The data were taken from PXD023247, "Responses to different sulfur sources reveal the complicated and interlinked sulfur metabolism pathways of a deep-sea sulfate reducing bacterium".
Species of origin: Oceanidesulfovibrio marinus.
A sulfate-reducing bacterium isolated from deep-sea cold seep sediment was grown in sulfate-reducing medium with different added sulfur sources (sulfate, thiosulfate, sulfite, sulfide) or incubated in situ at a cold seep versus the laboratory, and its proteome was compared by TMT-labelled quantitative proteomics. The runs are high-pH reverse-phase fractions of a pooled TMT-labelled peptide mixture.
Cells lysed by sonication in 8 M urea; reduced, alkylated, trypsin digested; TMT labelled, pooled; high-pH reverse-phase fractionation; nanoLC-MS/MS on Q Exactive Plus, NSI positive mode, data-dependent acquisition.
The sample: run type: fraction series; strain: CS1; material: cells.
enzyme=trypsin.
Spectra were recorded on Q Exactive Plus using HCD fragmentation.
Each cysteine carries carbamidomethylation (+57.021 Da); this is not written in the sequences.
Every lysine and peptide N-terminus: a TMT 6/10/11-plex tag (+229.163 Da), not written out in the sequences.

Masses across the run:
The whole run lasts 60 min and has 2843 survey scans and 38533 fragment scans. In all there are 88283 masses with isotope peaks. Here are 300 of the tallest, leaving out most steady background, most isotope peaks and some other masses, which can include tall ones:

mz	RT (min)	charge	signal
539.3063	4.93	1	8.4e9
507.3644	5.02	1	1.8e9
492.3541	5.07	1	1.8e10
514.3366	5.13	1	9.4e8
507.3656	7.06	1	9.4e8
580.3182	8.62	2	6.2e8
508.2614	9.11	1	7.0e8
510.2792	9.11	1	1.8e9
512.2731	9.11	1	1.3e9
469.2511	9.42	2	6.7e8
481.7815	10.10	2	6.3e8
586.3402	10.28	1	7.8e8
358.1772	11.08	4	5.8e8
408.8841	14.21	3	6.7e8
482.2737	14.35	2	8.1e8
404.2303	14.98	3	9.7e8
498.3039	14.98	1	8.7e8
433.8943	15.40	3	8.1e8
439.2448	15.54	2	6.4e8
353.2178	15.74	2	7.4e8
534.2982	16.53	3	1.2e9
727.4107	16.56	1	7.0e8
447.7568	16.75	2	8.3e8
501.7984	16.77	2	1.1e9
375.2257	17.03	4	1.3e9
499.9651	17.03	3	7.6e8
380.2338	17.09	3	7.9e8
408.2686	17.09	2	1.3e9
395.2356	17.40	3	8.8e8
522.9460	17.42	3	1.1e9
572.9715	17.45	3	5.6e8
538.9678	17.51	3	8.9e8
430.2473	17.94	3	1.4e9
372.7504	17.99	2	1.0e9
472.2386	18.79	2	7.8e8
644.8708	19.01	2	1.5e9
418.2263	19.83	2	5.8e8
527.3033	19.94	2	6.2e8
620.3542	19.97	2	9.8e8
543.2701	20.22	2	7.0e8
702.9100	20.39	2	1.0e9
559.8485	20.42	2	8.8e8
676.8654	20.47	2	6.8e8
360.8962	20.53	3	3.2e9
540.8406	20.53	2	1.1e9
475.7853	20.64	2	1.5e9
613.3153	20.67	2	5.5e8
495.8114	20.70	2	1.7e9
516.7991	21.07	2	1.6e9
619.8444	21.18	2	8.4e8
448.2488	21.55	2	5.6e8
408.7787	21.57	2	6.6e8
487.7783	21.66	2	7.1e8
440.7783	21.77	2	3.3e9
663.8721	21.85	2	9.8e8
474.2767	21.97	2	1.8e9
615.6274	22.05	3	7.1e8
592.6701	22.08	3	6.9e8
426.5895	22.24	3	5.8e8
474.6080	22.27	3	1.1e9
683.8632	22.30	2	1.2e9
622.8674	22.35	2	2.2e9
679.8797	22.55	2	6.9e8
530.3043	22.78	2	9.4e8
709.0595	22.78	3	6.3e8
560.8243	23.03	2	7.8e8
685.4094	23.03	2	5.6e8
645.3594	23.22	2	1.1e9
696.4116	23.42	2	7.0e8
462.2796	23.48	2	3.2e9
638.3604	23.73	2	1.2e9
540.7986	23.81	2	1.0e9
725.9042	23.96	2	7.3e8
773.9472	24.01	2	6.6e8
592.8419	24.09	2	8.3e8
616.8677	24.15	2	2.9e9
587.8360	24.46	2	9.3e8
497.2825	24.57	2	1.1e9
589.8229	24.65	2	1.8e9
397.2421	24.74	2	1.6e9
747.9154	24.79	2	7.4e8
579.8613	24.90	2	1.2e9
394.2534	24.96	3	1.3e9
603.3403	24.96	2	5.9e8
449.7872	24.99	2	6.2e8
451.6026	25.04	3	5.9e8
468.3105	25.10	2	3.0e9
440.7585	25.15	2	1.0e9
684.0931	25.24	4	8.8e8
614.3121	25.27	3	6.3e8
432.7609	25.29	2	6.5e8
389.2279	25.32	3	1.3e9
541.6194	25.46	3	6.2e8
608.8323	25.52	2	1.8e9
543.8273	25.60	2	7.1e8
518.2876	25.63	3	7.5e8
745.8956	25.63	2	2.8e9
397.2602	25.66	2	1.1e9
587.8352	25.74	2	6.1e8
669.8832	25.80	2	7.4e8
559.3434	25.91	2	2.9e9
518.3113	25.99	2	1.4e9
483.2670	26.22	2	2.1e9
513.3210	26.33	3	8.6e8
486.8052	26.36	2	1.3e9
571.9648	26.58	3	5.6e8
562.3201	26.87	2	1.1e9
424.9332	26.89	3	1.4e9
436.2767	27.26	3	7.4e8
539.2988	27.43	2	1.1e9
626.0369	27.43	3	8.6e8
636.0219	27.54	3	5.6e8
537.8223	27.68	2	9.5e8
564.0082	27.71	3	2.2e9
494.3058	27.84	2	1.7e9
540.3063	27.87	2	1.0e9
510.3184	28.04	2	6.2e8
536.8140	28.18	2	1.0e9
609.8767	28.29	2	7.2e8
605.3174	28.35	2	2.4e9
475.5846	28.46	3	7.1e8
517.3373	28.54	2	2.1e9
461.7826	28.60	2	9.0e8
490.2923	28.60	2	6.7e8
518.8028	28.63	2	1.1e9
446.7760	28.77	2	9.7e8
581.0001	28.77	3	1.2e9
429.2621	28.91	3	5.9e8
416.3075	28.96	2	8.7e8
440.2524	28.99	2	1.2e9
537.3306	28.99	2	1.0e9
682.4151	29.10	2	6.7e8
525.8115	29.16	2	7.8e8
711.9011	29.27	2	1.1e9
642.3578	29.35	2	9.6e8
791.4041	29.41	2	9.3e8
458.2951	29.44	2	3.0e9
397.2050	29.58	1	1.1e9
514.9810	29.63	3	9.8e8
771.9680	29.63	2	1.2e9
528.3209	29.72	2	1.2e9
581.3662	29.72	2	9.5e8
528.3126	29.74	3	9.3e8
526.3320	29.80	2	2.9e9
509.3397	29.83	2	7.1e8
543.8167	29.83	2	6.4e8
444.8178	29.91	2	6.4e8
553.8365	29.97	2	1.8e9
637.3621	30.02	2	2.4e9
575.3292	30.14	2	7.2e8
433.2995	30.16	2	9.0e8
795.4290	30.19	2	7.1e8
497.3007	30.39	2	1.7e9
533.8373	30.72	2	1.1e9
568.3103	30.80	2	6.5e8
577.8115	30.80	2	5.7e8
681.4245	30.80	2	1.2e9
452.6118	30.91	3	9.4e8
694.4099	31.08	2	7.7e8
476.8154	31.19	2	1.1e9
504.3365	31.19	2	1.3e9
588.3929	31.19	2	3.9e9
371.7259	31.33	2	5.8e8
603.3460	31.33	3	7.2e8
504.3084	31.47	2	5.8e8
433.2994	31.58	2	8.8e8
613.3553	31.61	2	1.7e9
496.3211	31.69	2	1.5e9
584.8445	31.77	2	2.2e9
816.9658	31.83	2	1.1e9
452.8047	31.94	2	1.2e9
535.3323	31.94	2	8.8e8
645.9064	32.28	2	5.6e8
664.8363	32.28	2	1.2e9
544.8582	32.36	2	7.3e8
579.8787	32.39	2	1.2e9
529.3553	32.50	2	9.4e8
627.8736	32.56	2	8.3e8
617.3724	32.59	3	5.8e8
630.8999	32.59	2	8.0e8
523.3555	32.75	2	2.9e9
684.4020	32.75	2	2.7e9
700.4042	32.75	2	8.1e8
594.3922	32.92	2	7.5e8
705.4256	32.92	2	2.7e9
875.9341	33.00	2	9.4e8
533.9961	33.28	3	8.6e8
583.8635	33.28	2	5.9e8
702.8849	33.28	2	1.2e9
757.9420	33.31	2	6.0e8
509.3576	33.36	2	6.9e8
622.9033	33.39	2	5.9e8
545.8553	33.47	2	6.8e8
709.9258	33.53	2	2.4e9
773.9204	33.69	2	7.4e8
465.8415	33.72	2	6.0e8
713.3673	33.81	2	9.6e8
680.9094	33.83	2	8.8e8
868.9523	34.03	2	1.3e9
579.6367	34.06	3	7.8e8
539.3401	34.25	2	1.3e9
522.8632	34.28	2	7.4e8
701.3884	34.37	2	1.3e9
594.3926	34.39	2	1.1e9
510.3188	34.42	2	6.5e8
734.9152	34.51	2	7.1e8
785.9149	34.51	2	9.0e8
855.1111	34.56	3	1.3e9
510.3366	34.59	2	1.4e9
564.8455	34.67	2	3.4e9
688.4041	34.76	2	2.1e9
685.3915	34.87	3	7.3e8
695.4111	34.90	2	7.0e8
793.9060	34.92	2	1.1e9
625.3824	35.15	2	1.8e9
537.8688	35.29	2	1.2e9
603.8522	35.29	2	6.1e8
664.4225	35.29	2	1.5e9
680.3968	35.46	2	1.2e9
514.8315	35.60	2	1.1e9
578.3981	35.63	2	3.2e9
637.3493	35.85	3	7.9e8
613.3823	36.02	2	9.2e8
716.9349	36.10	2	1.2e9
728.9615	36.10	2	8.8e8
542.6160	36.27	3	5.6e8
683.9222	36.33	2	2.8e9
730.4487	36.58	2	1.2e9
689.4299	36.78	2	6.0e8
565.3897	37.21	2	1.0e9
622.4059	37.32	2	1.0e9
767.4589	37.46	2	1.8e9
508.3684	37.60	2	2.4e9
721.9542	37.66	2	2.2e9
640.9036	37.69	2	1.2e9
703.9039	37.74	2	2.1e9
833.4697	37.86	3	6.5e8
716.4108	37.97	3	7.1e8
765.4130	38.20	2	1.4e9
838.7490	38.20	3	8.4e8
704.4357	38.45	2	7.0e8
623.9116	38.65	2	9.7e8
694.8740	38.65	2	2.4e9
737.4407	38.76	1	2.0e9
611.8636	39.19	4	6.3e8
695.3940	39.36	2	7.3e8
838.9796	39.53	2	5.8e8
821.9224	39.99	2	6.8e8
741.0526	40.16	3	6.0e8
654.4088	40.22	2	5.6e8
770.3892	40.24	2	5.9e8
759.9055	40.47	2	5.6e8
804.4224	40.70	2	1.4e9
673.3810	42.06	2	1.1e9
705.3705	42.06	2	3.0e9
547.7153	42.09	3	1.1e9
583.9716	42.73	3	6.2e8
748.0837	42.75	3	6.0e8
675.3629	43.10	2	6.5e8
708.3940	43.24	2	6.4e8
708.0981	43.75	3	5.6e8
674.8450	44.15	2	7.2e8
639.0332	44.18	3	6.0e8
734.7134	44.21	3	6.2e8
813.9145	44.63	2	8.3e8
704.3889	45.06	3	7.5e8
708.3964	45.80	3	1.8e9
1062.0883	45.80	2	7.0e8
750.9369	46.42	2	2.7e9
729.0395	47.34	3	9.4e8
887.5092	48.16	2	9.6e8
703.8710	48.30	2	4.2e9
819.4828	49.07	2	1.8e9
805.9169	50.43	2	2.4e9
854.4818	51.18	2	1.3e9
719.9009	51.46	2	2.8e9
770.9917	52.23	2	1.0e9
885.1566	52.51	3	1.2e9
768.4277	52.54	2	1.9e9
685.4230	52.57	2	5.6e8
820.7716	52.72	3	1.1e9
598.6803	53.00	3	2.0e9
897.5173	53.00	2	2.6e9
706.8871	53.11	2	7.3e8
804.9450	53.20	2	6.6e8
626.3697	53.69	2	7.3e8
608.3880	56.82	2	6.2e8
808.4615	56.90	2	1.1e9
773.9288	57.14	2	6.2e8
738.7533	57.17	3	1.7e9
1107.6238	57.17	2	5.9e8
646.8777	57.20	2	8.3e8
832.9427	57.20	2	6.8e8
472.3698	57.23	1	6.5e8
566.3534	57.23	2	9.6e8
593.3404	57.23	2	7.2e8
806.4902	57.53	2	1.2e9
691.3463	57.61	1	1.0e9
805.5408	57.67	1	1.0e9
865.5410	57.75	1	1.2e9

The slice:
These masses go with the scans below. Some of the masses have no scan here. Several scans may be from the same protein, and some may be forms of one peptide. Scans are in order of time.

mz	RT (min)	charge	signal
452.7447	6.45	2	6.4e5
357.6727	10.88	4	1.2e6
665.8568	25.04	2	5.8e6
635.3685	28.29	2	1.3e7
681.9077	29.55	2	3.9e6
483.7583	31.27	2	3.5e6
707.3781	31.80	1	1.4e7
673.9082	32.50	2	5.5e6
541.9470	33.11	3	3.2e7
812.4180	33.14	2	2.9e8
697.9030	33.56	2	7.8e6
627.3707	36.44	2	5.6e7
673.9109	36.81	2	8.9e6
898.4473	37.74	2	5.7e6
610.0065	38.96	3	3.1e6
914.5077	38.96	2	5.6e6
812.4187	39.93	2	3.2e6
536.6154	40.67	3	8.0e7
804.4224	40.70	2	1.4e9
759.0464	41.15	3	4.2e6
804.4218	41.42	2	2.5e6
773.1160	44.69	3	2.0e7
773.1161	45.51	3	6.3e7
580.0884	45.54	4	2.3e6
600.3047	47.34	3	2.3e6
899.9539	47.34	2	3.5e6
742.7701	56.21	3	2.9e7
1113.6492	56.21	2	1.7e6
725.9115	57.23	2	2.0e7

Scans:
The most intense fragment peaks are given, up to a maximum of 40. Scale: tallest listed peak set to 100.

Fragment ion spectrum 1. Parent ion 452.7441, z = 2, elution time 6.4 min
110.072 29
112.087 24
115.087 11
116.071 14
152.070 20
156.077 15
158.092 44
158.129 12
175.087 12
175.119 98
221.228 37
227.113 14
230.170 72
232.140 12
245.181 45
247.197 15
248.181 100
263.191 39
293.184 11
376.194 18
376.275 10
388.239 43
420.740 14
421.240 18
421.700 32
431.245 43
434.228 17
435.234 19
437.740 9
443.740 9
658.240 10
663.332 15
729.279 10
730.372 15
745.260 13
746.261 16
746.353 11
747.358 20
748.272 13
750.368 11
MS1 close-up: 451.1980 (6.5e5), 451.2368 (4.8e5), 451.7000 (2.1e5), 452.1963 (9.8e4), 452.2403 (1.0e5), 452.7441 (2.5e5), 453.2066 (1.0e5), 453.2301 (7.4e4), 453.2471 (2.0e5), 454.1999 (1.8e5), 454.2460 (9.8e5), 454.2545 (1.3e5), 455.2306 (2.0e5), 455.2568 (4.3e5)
Peak labels: nothing assigned
Best hit: unassigned

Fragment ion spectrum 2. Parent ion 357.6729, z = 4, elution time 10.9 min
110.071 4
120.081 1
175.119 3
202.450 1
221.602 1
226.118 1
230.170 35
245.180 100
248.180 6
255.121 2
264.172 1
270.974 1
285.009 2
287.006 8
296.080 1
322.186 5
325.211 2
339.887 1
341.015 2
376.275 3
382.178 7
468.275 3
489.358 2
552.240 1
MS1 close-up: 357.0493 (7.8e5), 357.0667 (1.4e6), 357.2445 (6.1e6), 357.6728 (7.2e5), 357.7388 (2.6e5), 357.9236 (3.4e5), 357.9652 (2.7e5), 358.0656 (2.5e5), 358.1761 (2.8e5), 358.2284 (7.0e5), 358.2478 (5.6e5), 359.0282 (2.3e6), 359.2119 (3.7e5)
Peak labels: nothing assigned
Best hit: unknown

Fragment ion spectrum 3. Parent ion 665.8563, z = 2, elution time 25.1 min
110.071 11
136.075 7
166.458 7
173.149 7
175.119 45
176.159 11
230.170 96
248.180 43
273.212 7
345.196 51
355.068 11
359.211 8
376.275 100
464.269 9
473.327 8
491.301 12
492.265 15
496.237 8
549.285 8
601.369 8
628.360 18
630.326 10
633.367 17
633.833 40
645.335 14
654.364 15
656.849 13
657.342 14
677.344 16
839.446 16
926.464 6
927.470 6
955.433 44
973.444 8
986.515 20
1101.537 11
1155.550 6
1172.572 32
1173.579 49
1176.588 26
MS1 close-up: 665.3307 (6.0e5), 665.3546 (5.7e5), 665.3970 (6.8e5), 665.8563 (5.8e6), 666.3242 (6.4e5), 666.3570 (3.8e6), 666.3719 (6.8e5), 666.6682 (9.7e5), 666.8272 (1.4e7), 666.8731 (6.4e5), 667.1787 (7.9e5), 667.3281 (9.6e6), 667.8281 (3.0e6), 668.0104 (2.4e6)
Peak labels: 376.275 -> y1, 491.301 -> y2, 654.364 -> y3, 839.446 -> y5, 986.515 -> y6, 345.196 -> b1, 492.265 -> b2, 549.285 -> b3, 677.344 -> b4, 955.433 -> b6, 464.269 -> a2, 656.849 -> precursor-H2O^2+, 657.342 -> precursor-NH3^2+, 136.075 -> Imm-Y, 230.170 -> tag ion
Best hit: DFGQYDK
Conf.: 99%
Protein: Tetratricopeptide repeat protein (E8L03_02390, A0ABX6NB77)

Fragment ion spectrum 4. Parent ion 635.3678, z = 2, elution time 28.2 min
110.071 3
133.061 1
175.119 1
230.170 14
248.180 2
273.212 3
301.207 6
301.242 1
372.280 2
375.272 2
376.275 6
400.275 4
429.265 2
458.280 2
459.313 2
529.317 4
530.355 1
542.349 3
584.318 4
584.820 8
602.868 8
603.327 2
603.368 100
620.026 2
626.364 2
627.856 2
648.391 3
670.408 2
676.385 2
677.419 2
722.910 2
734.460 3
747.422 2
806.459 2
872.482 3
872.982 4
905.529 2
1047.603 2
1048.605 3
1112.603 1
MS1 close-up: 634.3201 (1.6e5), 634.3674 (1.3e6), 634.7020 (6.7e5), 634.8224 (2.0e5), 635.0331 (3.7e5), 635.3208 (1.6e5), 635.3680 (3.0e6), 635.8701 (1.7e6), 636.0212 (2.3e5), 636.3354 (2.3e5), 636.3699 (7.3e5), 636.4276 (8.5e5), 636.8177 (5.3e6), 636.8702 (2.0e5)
Peak labels: 376.275 -> y1, 301.207 -> b1, 400.275 -> b2, 529.317 -> b3, 676.385 -> b4, 747.422 -> b5, 459.313 -> y2-CH4SO, 677.419 -> y4-CH4SO, 806.459 -> y5-CH4SO, 905.529 -> y6-CH4SO, 273.212 -> a1, 372.280 -> a2, 648.391 -> a4, 603.368 -> precursor-CH4SO^2+, 626.364 -> precursor-H2O^2+, 230.170 -> tag ion
Best hit: AVEFAM(ox)K
Conf.: 90%
Protein: Aspartyl/glutamyl-tRNA(Asn/Gln) amidotransferase subunit B (gatB, A0A6P1ZJX9)

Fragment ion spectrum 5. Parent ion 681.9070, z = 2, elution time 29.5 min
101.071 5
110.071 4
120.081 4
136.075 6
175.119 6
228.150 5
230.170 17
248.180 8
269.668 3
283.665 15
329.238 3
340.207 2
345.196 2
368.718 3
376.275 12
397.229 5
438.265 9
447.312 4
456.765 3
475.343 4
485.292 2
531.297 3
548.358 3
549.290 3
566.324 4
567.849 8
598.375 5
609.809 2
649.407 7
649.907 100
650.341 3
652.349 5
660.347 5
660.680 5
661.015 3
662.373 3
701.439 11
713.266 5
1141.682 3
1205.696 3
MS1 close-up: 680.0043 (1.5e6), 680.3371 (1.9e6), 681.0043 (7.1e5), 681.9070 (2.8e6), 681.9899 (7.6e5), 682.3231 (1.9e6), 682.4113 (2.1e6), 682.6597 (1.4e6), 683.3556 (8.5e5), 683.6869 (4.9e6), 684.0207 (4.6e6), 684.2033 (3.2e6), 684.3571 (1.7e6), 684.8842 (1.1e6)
Peak labels: 376.275 -> y1, 475.343 -> y2, 701.439 -> y4, 549.290 -> b3, 662.373 -> b4, 485.292 -> y7-NH3^2+, 598.375 -> b4-CH4SO, 649.907 -> precursor-CH4SO^2+, 230.170 -> tag ion
Best hit: M(ox)ATLPEVK
Conf.: 65%
Protein: Chemotaxis protein (DQK91_04395, A0A6P1ZNM1), if the peptide is right

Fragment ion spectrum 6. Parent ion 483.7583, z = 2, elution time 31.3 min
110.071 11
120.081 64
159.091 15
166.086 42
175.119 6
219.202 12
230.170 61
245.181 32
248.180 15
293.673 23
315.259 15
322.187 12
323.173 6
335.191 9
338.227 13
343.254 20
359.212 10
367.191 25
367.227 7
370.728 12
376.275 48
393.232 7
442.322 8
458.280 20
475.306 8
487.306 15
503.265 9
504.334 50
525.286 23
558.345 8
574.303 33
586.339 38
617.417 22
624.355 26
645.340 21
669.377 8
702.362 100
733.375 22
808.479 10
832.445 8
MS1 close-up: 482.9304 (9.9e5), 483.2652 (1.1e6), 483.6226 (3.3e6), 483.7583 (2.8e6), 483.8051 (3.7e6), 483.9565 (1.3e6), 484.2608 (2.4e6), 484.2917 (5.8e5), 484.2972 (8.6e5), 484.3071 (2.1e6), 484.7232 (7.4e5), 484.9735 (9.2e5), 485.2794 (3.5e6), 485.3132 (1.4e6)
Peak labels: 166.086 -> y1, 503.265 -> b3, 574.303 -> b4, 645.340 -> b5, 702.362 -> b6, 120.081 -> Imm-F, 230.170 -> tag ion
Best hit: DASAAGVF
Conf.: 98%
Protein: Arginine biosynthesis bifunctional protein ArgJ (argJ, A0ABX6NF04)

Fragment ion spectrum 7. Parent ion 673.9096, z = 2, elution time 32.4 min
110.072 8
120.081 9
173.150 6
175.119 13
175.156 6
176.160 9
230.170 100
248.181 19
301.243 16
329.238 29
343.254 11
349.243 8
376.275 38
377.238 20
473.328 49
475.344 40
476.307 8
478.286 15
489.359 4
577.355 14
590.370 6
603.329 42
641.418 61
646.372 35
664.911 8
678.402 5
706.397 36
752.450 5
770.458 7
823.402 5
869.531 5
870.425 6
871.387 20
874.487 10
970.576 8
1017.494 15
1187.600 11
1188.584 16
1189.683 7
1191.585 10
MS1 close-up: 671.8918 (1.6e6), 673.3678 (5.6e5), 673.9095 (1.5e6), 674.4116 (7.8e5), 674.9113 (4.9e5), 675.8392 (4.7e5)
Peak labels: 376.275 -> y1, 473.328 -> y2, 641.418 -> y4, 770.458 -> y5, 869.531 -> y6, 970.576 -> y7, 377.238 -> b1, 478.286 -> b2, 577.355 -> b3, 706.397 -> b4, 874.487 -> b6, 752.450 -> y5-H2O, 349.243 -> a1, 678.402 -> a4, 120.081 -> Imm-F, 230.170 -> tag ion
Best hit: FTVEPAPK
Conf.: 99%
Protein: Uncharacterized protein (DQK91_13725, A0A6P1ZGT9)

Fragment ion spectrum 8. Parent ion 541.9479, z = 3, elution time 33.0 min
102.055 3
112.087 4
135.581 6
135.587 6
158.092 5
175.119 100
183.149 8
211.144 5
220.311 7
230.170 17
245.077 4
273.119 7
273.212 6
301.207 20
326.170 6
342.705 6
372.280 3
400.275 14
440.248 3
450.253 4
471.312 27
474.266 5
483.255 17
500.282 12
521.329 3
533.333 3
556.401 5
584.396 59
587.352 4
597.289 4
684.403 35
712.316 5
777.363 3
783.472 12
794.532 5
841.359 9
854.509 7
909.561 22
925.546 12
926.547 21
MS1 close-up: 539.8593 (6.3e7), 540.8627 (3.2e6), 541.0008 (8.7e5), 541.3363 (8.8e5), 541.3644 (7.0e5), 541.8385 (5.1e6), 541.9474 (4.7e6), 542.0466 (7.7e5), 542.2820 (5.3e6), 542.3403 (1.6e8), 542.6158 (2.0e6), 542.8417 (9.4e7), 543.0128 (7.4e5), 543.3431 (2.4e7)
Peak labels: 175.119 -> y1, 474.266 -> y4, 587.352 -> y5, 684.403 -> y6, 342.705 -> y6^2+, 783.472 -> y7, 450.253 -> b2, 597.289 -> b3, 712.316 -> b4, 841.359 -> b5, 158.092 -> y1-NH3, 777.363 -> b5-CH4SO, 326.170 -> int. EVP, 102.055 -> Imm-E, 112.087 -> Imm-R-NH3, 230.170 -> tag ion
Best hit: GYM(ox)DEVPLEAVR
Conf.: 99%
Protein: ATP synthase subunit alpha (atpA, A0A6P1ZNI9)

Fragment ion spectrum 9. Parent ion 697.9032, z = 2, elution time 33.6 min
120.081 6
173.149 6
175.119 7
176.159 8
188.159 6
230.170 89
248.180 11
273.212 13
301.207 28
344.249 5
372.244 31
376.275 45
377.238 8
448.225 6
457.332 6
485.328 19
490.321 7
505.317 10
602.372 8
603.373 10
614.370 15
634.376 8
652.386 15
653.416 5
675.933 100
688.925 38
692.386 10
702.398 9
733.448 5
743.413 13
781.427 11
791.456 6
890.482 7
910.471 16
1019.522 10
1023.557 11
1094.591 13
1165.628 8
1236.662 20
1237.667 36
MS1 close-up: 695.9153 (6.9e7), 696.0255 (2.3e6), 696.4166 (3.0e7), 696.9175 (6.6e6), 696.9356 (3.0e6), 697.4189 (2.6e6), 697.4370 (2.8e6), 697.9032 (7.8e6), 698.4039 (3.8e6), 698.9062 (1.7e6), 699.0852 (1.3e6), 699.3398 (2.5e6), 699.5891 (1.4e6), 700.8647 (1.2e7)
Peak labels: 376.275 -> y1, 505.317 -> y2, 652.386 -> y3, 781.427 -> y4, 910.471 -> y5, 1023.557 -> y6, 1094.591 -> y7, 301.207 -> b1, 372.244 -> b2, 485.328 -> b3, 614.370 -> b4, 743.413 -> b5, 890.482 -> b6, 1019.522 -> b7, 634.376 -> y3-H2O, 273.212 -> a1, 344.249 -> a2, 457.332 -> a3, 120.081 -> Imm-F, 230.170 -> tag ion
Best hit: AAIEEFQ(deam)K
Conf.: 99%
Protein: ATP synthase subunit alpha (atpA, A0A6P1ZNI9)

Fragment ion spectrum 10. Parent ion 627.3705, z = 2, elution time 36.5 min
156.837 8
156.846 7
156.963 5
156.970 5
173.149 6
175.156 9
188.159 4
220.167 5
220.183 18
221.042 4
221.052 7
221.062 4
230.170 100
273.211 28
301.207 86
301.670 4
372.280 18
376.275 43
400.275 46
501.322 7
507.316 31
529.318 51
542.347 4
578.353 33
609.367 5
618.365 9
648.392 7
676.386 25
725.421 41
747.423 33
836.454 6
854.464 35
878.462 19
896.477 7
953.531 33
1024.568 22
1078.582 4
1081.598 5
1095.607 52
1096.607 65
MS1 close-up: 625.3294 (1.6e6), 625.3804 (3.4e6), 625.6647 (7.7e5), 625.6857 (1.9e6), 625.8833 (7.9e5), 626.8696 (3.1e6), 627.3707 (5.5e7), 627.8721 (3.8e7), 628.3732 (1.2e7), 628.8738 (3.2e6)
Relative to scan 4, this peptide measures about 15.99 Da lighter. The peaks in common include that scan's b1, b2, b3, b4, b5 and y1.
Peak labels: 376.275 -> y1, 507.316 -> y2, 578.353 -> y3, 725.421 -> y4, 854.464 -> y5, 953.531 -> y6, 301.207 -> b1, 400.275 -> b2, 529.318 -> b3, 676.386 -> b4, 747.423 -> b5, 878.462 -> b6, 836.454 -> y5-H2O, 273.211 -> a1, 372.280 -> a2, 501.322 -> a3, 648.392 -> a4, 618.365 -> precursor-H2O^2+, 230.170 -> tag ion
Best hit: AVEFAMK
Conf.: 99%
Protein: Aspartyl/glutamyl-tRNA(Asn/Gln) amidotransferase subunit B (gatB, A0A6P1ZJX9)

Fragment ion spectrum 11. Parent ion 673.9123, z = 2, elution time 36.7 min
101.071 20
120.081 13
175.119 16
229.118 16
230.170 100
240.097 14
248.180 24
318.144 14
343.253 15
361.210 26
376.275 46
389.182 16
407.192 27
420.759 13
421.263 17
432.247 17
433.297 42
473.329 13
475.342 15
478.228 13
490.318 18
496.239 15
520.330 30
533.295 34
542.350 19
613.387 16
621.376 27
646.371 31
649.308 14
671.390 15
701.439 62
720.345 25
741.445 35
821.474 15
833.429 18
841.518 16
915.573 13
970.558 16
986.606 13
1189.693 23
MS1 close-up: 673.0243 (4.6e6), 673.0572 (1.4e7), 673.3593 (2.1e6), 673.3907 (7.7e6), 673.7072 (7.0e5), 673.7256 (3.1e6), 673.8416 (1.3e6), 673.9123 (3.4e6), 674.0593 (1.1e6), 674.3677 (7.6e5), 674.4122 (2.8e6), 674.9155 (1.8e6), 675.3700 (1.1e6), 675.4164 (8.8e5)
Peak labels: 376.275 -> y1, 475.342 -> y2, 701.439 -> y4, 915.573 -> y6, 986.606 -> y7, 361.210 -> b1, 432.247 -> b2, 533.295 -> b3, 230.170 -> tag ion
Best hit: MATLPEVK
Conf.: 99%
Protein: Chemotaxis protein (DQK91_04395, A0A6P1ZNM1)

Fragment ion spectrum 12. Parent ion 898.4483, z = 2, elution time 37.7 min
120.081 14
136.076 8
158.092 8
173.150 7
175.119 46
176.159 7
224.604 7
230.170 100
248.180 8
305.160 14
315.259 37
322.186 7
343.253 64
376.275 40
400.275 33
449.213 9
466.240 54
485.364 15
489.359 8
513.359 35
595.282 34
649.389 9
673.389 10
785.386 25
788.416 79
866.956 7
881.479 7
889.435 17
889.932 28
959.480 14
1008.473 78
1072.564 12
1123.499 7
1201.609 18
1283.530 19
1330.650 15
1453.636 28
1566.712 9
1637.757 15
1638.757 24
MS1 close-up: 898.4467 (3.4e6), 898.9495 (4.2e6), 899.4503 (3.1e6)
Peak labels: 175.119 -> y1, 322.186 -> y2, 466.240 -> y4, 595.282 -> y5, 1008.473 -> y9, 1123.499 -> y10, 1283.530 -> y11, 1453.636 -> y13, 343.253 -> b1, 400.275 -> b2, 513.359 -> b3, 673.389 -> b4, 788.416 -> b5, 959.480 -> b7, 1072.564 -> b8, 1201.609 -> b9, 1330.650 -> b10, 158.092 -> y1-NH3, 305.160 -> y2-NH3, 449.213 -> y4-NH3, 315.259 -> a1, 485.364 -> a3, 889.435 -> precursor-H2O^2+, 889.932 -> precursor-NH3^2+, 120.081 -> Imm-F, 230.170 -> tag ion
Best hit: LGICDGNLEEGSFR
Conf.: 99%
Protein: Aspartyl/glutamyl-tRNA(Asn/Gln) amidotransferase subunit B (gatB, A0A6P1ZJX9)

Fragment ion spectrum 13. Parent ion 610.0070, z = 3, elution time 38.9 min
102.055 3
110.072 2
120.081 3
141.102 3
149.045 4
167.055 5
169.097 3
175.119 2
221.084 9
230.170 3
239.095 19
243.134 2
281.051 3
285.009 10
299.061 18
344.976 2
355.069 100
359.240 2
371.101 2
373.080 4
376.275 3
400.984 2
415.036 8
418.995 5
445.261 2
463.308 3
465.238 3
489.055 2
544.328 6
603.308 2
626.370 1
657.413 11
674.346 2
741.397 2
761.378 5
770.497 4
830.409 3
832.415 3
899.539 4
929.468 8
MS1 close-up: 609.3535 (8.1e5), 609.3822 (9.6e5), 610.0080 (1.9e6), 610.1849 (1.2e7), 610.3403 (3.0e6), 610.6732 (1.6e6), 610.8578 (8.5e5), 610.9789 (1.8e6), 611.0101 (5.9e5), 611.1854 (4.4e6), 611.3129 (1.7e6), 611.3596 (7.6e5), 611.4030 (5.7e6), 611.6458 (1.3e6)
Peak labels: 175.119 -> y1, 359.240 -> y3, 603.308 -> y5, 674.346 -> y6, 761.378 -> y7, 832.415 -> y8, 929.468 -> y9, 465.238 -> y9^2+, 445.261 -> b2, 544.328 -> b3, 657.413 -> b4, 770.497 -> b5, 899.539 -> b6, 102.055 -> Imm-E, 230.170 -> tag ion
Best hit: QSVLLEPASAEDLAR
Conf.: 99%
Protein: Histone deacetylase (E8L03_09980, A0ABX6NG29)

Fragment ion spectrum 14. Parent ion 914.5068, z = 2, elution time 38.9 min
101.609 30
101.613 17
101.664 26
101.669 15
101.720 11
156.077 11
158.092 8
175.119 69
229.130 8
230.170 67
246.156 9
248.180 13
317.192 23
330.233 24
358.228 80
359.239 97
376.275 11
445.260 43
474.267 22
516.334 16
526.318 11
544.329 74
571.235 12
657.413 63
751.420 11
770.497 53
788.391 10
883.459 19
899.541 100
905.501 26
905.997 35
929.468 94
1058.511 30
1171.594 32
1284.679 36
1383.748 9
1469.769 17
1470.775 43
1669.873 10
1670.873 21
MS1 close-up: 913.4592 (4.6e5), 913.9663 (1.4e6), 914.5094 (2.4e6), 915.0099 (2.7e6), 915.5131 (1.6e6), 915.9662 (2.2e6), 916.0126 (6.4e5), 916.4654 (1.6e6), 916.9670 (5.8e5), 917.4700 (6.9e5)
Same neutral mass as scan 13, in a different charge state and at about the same time. The peaks in common include scan 13's b2, b3, b4, b5, b6, y1, y3 and y9.
Peak labels: 175.119 -> y1, 246.156 -> y2, 359.239 -> y3, 474.267 -> y4, 929.468 -> y9, 1058.511 -> y10, 1171.594 -> y11, 1284.679 -> y12, 1383.748 -> y13, 1470.775 -> y14, 358.228 -> b1, 445.260 -> b2, 544.329 -> b3, 657.413 -> b4, 770.497 -> b5, 899.541 -> b6, 1469.769 -> b12, 158.092 -> y1-NH3, 229.130 -> y2-NH3, 526.318 -> b3-H2O, 330.233 -> a1, 516.334 -> a3, 905.501 -> precursor-H2O^2+, 905.997 -> precursor-NH3^2+, 571.235 -> int. PASAED, 230.170 -> tag ion
Best hit: QSVLLEPASAEDLAR
Conf.: 99%
Protein: Histone deacetylase (E8L03_09980, A0ABX6NG29)

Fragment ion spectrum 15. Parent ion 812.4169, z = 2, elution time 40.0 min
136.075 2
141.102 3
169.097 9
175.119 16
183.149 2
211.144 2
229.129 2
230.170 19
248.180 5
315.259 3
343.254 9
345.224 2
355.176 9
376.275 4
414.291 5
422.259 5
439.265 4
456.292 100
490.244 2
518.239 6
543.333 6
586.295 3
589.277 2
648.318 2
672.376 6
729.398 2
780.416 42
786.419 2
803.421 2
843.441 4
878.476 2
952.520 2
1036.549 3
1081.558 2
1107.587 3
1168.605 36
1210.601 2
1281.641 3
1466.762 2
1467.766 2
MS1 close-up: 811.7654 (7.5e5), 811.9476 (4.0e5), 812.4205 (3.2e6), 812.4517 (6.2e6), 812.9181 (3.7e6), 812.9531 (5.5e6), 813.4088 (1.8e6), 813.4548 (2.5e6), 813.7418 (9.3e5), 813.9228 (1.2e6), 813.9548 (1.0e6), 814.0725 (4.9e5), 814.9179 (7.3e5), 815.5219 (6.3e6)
Peak labels: 175.119 -> y1, 345.224 -> y3, 648.318 -> b4-CH4SO, 422.259 -> a2, 780.416 -> precursor-CH4SO^2+, 803.421 -> precursor-H2O^2+, 136.075 -> Imm-Y, 230.170 -> tag ion
Best hit: GYM(ox)DEVPLEAVR
Conf.: 60%
Protein: ATP synthase subunit alpha (atpA, A0A6P1ZNI9), if the peptide is right
Probable second peptide in the scan: LAEEGGGPLDPLAR/2 at m/z 812.45, with 414.291 -> b2, 456.292 -> y4, 543.333 -> b3, 672.376 -> b4, 729.398 -> b5, 786.419 -> b6, 843.441 -> b7, 952.520 -> y10, 1081.558 -> y11, 1168.605 -> b10, 1210.601 -> y12, 1281.641 -> y13

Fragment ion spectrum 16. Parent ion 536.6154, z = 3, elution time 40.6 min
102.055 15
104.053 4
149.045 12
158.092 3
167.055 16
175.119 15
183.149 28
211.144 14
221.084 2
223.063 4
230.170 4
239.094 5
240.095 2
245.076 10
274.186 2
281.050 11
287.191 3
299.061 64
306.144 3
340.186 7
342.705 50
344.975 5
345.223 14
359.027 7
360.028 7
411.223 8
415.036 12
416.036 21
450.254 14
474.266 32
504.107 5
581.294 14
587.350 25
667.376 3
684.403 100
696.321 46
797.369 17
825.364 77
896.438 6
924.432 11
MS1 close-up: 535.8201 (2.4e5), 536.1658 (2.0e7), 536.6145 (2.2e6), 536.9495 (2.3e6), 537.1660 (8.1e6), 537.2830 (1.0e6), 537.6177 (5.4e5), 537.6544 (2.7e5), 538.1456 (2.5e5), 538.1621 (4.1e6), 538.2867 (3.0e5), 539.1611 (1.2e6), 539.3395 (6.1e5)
Relative to scan 8, the neutral mass is about 16.00 Da lighter. Shared peaks include scan 8's b2, y1, y4, y5, y6 and y6^2+. Moved by the same mass: that scan's b3 to 581.294, b4 to 696.321, b5 to 825.364.
Peak labels: 175.119 -> y1, 274.186 -> y2, 345.223 -> y3, 474.266 -> y4, 587.350 -> y5, 684.403 -> y6, 342.705 -> y6^2+, 287.191 -> b1, 450.254 -> b2, 581.294 -> b3, 696.321 -> b4, 825.364 -> b5, 924.432 -> b6, 158.092 -> y1-NH3, 667.376 -> y6-NH3, 797.369 -> a5, 896.438 -> a6, 183.149 -> int. PL-CO, 211.144 -> int. PL, 245.076 -> int. DE, 340.186 -> int. PLE, 411.223 -> int. PLEA, 102.055 -> Imm-E, 104.053 -> Imm-M, 230.170 -> tag ion
Best hit: GYMDEVPLEAVR
Conf.: 99%
Protein: ATP synthase subunit alpha (atpA, A0A6P1ZNI9)

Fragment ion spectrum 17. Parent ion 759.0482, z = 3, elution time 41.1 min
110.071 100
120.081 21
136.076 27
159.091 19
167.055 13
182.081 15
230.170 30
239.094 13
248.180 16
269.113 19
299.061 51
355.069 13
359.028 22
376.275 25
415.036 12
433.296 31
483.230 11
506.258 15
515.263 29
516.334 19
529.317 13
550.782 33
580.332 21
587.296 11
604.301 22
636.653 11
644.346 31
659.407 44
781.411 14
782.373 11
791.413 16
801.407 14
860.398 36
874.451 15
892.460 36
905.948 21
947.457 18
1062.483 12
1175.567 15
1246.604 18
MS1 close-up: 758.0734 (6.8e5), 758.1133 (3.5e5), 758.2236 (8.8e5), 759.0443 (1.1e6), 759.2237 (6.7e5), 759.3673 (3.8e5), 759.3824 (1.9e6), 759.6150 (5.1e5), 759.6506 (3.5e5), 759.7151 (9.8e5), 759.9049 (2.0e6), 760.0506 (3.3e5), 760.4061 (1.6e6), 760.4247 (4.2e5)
Peak labels: 182.081 -> y1, 269.113 -> y2, 947.457 -> y8, 1062.483 -> y9, 1175.567 -> y10, 1246.604 -> y11, 529.317 -> b3, 644.346 -> b4, 791.413 -> b5, 892.460 -> b6, 515.263 -> b7^2+, 550.782 -> b8^2+, 905.948 -> b14^2+, 874.451 -> b6-H2O, 506.258 -> b7-H2O^2+, 483.230 -> int. DNRP, 110.071 -> Imm-H, 120.081 -> Imm-F, 136.076 -> Imm-Y, 230.170 -> tag ion
Best hit: AIDDFTHAIDNRPDPVSY
Conf.: 99%
Protein: Tetratricopeptide repeat protein (E8L03_02390, A0ABX6NB77)

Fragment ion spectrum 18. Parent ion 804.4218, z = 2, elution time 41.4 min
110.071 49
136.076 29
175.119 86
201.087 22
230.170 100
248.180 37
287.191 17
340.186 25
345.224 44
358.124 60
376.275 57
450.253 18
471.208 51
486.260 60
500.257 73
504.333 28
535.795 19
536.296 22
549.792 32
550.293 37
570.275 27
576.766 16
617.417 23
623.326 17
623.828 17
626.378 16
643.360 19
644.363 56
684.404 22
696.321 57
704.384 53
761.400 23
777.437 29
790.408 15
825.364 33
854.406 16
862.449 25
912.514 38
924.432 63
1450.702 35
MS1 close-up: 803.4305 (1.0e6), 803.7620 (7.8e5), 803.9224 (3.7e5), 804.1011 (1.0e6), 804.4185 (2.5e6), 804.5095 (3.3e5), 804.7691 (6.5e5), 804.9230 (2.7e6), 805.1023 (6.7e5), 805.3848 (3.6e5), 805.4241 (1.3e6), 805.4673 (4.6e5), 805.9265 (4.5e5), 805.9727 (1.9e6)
The same neutral mass as scan 16, at another charge. Shared peaks include that scan's b1, b2, b4, b5, b6, y1, y3 and y6.
Peak labels: 175.119 -> y1, 345.224 -> y3, 684.404 -> y6, 912.514 -> y8, 287.191 -> b1, 450.253 -> b2, 696.321 -> b4, 825.364 -> b5, 924.432 -> b6, 340.186 -> int. PLE, 136.076 -> Imm-Y, 230.170 -> tag ion
Best hit: GYMDEVPLEAVR
Conf.: 99%
Protein: ATP synthase subunit alpha (atpA, A0A6P1ZNI9)

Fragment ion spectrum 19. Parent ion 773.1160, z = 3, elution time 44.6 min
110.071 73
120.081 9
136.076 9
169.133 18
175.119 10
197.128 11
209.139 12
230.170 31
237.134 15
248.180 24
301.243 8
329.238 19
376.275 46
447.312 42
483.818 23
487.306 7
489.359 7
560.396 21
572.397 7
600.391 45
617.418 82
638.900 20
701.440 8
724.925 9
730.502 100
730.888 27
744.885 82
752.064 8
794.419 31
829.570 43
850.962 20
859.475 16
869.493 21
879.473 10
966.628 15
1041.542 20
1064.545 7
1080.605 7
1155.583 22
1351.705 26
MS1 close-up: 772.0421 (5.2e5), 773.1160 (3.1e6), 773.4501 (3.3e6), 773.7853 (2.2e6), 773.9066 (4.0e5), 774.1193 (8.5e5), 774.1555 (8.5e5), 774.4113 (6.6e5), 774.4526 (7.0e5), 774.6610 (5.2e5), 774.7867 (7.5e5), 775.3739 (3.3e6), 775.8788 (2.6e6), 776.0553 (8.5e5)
Peak labels: 376.275 -> y1, 447.312 -> y2, 560.396 -> y3, 617.418 -> y4, 730.502 -> y5, 829.570 -> y6, 966.628 -> y7, 483.818 -> y7^2+, 638.900 -> y11^2+, 724.925 -> y13^2+, 859.475 -> y16^2+, 329.238 -> b1, 487.306 -> b3, 600.391 -> b4, 869.493 -> b7, 1041.542 -> b9, 1155.583 -> b11, 1351.705 -> b13, 744.885 -> b14^2+, 794.419 -> b15^2+, 850.962 -> b16^2+, 879.473 -> b17^2+, 301.243 -> a1, 572.397 -> a4, 169.133 -> int. PV-CO, 197.128 -> int. PV, 209.139 -> int. VH-CO, 237.134 -> int. VH, 110.071 -> Imm-H, 230.170 -> tag ion
Best hit: VTGLPGN(deam)GDGGPVHVLGIAK
Conf.: 98%
Protein: Arginine biosynthesis bifunctional protein ArgJ (argJ, A0ABX6NF04)

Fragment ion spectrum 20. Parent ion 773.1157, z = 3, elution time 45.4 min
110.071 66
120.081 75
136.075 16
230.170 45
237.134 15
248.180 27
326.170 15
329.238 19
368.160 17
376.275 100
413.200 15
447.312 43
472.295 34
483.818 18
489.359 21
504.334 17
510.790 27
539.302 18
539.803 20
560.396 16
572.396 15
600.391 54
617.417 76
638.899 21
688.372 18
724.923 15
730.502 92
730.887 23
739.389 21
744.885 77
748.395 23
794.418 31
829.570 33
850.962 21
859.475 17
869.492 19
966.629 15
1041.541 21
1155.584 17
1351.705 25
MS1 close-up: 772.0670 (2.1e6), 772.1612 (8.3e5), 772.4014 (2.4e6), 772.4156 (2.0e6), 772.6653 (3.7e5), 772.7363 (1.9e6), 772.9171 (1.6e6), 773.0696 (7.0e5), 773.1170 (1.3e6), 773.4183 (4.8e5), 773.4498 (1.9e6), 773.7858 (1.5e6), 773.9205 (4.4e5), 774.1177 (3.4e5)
Same precursor as scan 19. The peaks in common include scan 19's y4, y5, y6, y7, y7^2+, y11^2+, y13^2+ and y16^2+.
Peak labels: 376.275 -> y1, 447.312 -> y2, 560.396 -> y3, 617.417 -> y4, 730.502 -> y5, 829.570 -> y6, 966.629 -> y7, 483.818 -> y7^2+, 638.899 -> y11^2+, 724.923 -> y13^2+, 859.475 -> y16^2+, 329.238 -> b1, 600.391 -> b4, 869.492 -> b7, 1041.541 -> b9, 1155.584 -> b11, 1351.705 -> b13, 744.885 -> b14^2+, 794.418 -> b15^2+, 850.962 -> b16^2+, 572.396 -> a4, 237.134 -> int. VH, 110.071 -> Imm-H, 230.170 -> tag ion
Best hit: VTGLPGN(deam)GDGGPVHVLGIAK
Conf.: 98%
Protein: Arginine biosynthesis bifunctional protein ArgJ (argJ, A0ABX6NF04)

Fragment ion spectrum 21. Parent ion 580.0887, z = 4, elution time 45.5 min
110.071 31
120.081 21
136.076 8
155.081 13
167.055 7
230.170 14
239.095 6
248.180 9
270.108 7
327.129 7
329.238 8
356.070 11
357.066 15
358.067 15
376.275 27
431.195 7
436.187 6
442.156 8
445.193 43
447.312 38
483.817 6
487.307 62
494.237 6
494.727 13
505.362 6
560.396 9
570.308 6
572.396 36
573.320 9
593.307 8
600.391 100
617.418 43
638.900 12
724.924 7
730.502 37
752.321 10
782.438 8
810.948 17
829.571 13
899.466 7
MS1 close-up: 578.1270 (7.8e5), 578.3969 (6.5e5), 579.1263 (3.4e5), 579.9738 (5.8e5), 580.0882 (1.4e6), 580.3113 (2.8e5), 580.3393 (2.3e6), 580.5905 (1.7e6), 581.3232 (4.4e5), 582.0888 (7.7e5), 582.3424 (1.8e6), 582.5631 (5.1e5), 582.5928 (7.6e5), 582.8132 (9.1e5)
The same neutral mass as scan 20, at another charge and at about the same time. The peaks in common include that scan's y2, y3, y4, y5, y6, y7^2+, y11^2+ and y13^2+.
Peak labels: 376.275 -> y1, 447.312 -> y2, 560.396 -> y3, 617.418 -> y4, 730.502 -> y5, 829.571 -> y6, 483.817 -> y7^2+, 638.900 -> y11^2+, 724.924 -> y13^2+, 782.438 -> y14^2+, 810.948 -> y15^2+, 573.320 -> y16^3+, 329.238 -> b1, 487.307 -> b3, 600.391 -> b4, 572.396 -> a4, 155.081 -> int. PG, 270.108 -> int. PGN(deam), 327.129 -> int. PGN(deam)G, 442.156 -> int. PGN(deam)GD, 110.071 -> Imm-H, 230.170 -> tag ion
Best hit: VTGLPGN(deam)GDGGPVHVLGIAK
Conf.: 98%
Protein: Arginine biosynthesis bifunctional protein ArgJ (argJ, A0ABX6NF04)

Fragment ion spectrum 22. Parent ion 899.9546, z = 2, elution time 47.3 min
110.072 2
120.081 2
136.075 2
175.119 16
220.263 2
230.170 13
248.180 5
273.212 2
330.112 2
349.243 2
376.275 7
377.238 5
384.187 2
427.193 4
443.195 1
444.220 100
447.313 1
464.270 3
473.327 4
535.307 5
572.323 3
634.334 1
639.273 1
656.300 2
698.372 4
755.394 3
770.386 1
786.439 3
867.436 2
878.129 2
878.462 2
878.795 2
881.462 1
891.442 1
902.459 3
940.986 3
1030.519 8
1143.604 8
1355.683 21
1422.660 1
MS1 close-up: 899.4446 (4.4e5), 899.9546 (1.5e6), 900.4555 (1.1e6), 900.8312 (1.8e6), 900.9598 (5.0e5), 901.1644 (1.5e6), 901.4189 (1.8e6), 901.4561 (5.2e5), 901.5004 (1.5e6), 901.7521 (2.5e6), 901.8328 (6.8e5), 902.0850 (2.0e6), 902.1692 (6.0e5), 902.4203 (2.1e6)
Peak labels: 175.119 -> y1, 444.220 -> y4, 656.300 -> y6, 1422.660 -> y13, 377.238 -> b1, 464.270 -> b2, 535.307 -> b3, 698.372 -> b4, 755.394 -> b5, 902.459 -> b6, 1030.519 -> b7, 1143.604 -> b8, 1355.683 -> b10, 427.193 -> y4-NH3, 639.273 -> y6-NH3, 349.243 -> a1, 891.442 -> precursor-NH3^2+, 120.081 -> Imm-F, 136.075 -> Imm-Y, 230.170 -> tag ion
Best hit: FSAYGFQIPDPGDR
Conf.: 99%
Protein: Histone deacetylase (E8L03_09980, A0ABX6NG29)

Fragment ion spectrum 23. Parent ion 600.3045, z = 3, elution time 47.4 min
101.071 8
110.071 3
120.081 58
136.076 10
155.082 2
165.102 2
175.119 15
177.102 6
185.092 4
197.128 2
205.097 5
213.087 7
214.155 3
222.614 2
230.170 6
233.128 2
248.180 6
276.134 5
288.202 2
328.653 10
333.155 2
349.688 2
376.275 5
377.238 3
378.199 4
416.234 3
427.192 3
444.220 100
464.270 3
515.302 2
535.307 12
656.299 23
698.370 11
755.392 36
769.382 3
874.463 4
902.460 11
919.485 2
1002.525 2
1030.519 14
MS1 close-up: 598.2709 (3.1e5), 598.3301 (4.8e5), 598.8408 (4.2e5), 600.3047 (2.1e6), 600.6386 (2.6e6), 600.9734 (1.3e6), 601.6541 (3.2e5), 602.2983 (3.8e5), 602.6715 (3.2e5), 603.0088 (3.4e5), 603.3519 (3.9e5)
The same neutral mass as scan 22, in a different charge state and at about the same time. Recurring here: that scan's b3, b4, b5, b6, b7, y1, y4 and y6.
Peak labels: 175.119 -> y1, 444.220 -> y4, 222.614 -> y4^2+, 656.299 -> y6, 328.653 -> y6^2+, 769.382 -> y7, 377.238 -> b1, 464.270 -> b2, 535.307 -> b3, 698.370 -> b4, 755.392 -> b5, 902.460 -> b6, 1030.519 -> b7, 427.192 -> y4-NH3, 874.463 -> a6, 1002.525 -> a7, 155.082 -> int. PG, 177.102 -> int. GF-CO, 185.092 -> int. PD-CO, 205.097 -> int. GF, 213.087 -> int. PD, 276.134 -> int. FQ, 333.155 -> int. GFQ, 101.071 -> Imm-Q, 120.081 -> Imm-F, 136.076 -> Imm-Y, 230.170 -> tag ion
Best hit: FSAYGFQIPDPGDR
Conf.: 99%
Protein: Histone deacetylase (E8L03_09980, A0ABX6NG29)

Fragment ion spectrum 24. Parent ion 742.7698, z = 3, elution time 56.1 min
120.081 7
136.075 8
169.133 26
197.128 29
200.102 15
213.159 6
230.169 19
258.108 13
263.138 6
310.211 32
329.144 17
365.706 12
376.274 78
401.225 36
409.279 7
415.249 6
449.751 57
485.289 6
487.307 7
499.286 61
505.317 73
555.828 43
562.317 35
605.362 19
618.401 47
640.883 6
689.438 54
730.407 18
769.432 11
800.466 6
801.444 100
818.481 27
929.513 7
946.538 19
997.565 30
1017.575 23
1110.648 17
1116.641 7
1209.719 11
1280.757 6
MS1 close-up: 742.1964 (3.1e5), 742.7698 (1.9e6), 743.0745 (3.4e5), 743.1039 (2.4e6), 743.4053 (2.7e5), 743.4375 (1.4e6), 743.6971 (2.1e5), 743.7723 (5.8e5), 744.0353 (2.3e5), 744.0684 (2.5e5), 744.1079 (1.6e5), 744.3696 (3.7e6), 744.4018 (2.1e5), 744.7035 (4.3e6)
Peak labels: 376.274 -> y1, 505.317 -> y2, 618.401 -> y3, 689.438 -> y4, 818.481 -> y5, 946.538 -> y6, 1017.575 -> y7, 1116.641 -> y8, 415.249 -> b2, 562.317 -> b3, 730.407 -> b5, 801.444 -> b6, 997.565 -> b8, 1110.648 -> b9, 1209.719 -> b10, 1280.757 -> b11, 487.307 -> y2-H2O, 800.466 -> y5-H2O, 929.513 -> y6-NH3, 169.133 -> int. PV-CO, 197.128 -> int. PV, 200.102 -> int. AQ, 213.159 -> int. VL, 258.108 -> int. QE, 310.211 -> int. PVL, 329.144 -> int. AQE, 409.279 -> int. PVLV, 120.081 -> Imm-F, 230.169 -> tag ion
Best hit: NAFPAAPVLVAQEALEK
Conf.: 99%
Protein: Arginine biosynthesis bifunctional protein ArgJ (argJ, A0ABX6NF04)

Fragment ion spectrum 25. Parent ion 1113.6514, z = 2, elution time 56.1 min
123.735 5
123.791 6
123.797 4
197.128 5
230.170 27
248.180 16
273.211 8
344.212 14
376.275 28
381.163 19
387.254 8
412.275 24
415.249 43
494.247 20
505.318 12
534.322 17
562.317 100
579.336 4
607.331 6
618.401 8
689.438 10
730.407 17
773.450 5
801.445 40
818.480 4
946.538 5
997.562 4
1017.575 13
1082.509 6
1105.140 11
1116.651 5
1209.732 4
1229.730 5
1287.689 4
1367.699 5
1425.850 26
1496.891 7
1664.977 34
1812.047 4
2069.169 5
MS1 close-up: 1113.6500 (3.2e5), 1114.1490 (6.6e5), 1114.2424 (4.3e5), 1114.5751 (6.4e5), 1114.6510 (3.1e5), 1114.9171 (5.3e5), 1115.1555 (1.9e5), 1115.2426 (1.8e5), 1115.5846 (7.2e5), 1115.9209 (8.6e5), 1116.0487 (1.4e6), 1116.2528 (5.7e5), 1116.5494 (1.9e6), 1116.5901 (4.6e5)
Same neutral mass as scan 24, at another charge and at about the same time. Shared peaks include that scan's y1, y2, y3, y4, y5, y6, y7 and y8.
Peak labels: 376.275 -> y1, 505.318 -> y2, 618.401 -> y3, 689.438 -> y4, 818.480 -> y5, 946.538 -> y6, 1017.575 -> y7, 1116.651 -> y8, 1229.730 -> y9, 1425.850 -> y11, 1496.891 -> y12, 1664.977 -> y14, 1812.047 -> y15, 344.212 -> b1, 415.249 -> b2, 562.317 -> b3, 730.407 -> b5, 801.445 -> b6, 997.562 -> b8, 387.254 -> a2, 534.322 -> a3, 773.450 -> a6, 1105.140 -> precursor-NH3^2+, 197.128 -> int. PV, 230.170 -> tag ion
Best hit: NAFPAAPVLVAQEALEK
Conf.: 99%
Protein: Arginine biosynthesis bifunctional protein ArgJ (argJ, A0ABX6NF04)

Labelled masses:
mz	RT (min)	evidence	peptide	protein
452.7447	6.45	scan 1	not assigned	-
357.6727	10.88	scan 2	not assigned	-
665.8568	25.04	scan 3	DFGQYDK	Tetratricopeptide repeat protein (A0ABX6NB77)
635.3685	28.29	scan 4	AVEFAM(ox)K	gatB
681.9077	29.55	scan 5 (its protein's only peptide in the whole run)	M(ox)ATLPEVK (uncertain)	Chemotaxis protein (A0A6P1ZNM1), if the peptide is right (rests on one peptide)
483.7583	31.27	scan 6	DASAAGVF	argJ
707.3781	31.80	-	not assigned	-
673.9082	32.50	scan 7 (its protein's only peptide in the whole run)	FTVEPAPK	Uncharacterized protein (A0A6P1ZGT9) (rests on one peptide)
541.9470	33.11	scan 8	GYM(ox)DEVPLEAVR	atpA
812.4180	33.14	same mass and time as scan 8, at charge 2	GYM(ox)DEVPLEAVR	atpA
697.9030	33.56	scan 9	AAIEEFQ(deam)K	atpA
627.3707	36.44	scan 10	AVEFAMK	gatB
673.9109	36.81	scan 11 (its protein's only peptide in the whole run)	MATLPEVK	Chemotaxis protein (A0A6P1ZNM1) (rests on one peptide)
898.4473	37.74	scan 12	LGICDGNLEEGSFR	gatB
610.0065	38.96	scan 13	QSVLLEPASAEDLAR	Histone deacetylase (A0ABX6NG29)
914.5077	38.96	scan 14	QSVLLEPASAEDLAR	Histone deacetylase (A0ABX6NG29)
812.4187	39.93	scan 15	GYM(ox)DEVPLEAVR (uncertain)	atpA, if the peptide is right
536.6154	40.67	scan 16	GYMDEVPLEAVR	atpA
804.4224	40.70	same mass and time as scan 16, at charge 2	GYMDEVPLEAVR	atpA
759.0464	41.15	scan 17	AIDDFTHAIDNRPDPVSY	Tetratricopeptide repeat protein (A0ABX6NB77)
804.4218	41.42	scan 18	GYMDEVPLEAVR	atpA
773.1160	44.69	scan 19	VTGLPGN(deam)GDGGPVHVLGIAK	argJ
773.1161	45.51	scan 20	VTGLPGN(deam)GDGGPVHVLGIAK	argJ
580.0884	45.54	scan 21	VTGLPGN(deam)GDGGPVHVLGIAK	argJ
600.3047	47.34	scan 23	FSAYGFQIPDPGDR	Histone deacetylase (A0ABX6NG29)
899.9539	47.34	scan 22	FSAYGFQIPDPGDR	Histone deacetylase (A0ABX6NG29)
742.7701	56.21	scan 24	NAFPAAPVLVAQEALEK	argJ
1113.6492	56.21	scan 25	NAFPAAPVLVAQEALEK	argJ
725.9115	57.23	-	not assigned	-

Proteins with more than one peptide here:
- Scans 3 and 17: 2 peptides of Tetratricopeptide repeat protein (E8L03_02390, A0ABX6NB77). These scans cover residues 92-116 of its 186 residues.
- Scans 4, 10 and 12: 2 peptides of Aspartyl/glutamyl-tRNA(Asn/Gln) amidotransferase subunit B (gatB, A0A6P1ZJX9). These scans cover residues 56-62 and 180-193 of its 477 residues.
- Scans 6, 19, 20, 21, 24 and 25: 3 peptides of Arginine biosynthesis bifunctional protein ArgJ (argJ, A0ABX6NF04). These scans cover residues 33-40, 43-59 and 157-176 of its 398 residues.
- Scans 8, 9, 16 and 18: 2 peptides of ATP synthase subunit alpha (atpA, A0A6P1ZNI9). These scans cover residues 443-454 and 491-498 of its 502 residues. Scan 15 may belong here too.
- Scans 13, 14, 22 and 23: 2 peptides of Histone deacetylase (E8L03_09980, A0ABX6NG29). These scans cover residues 22-35 and 67-81 of its 365 residues.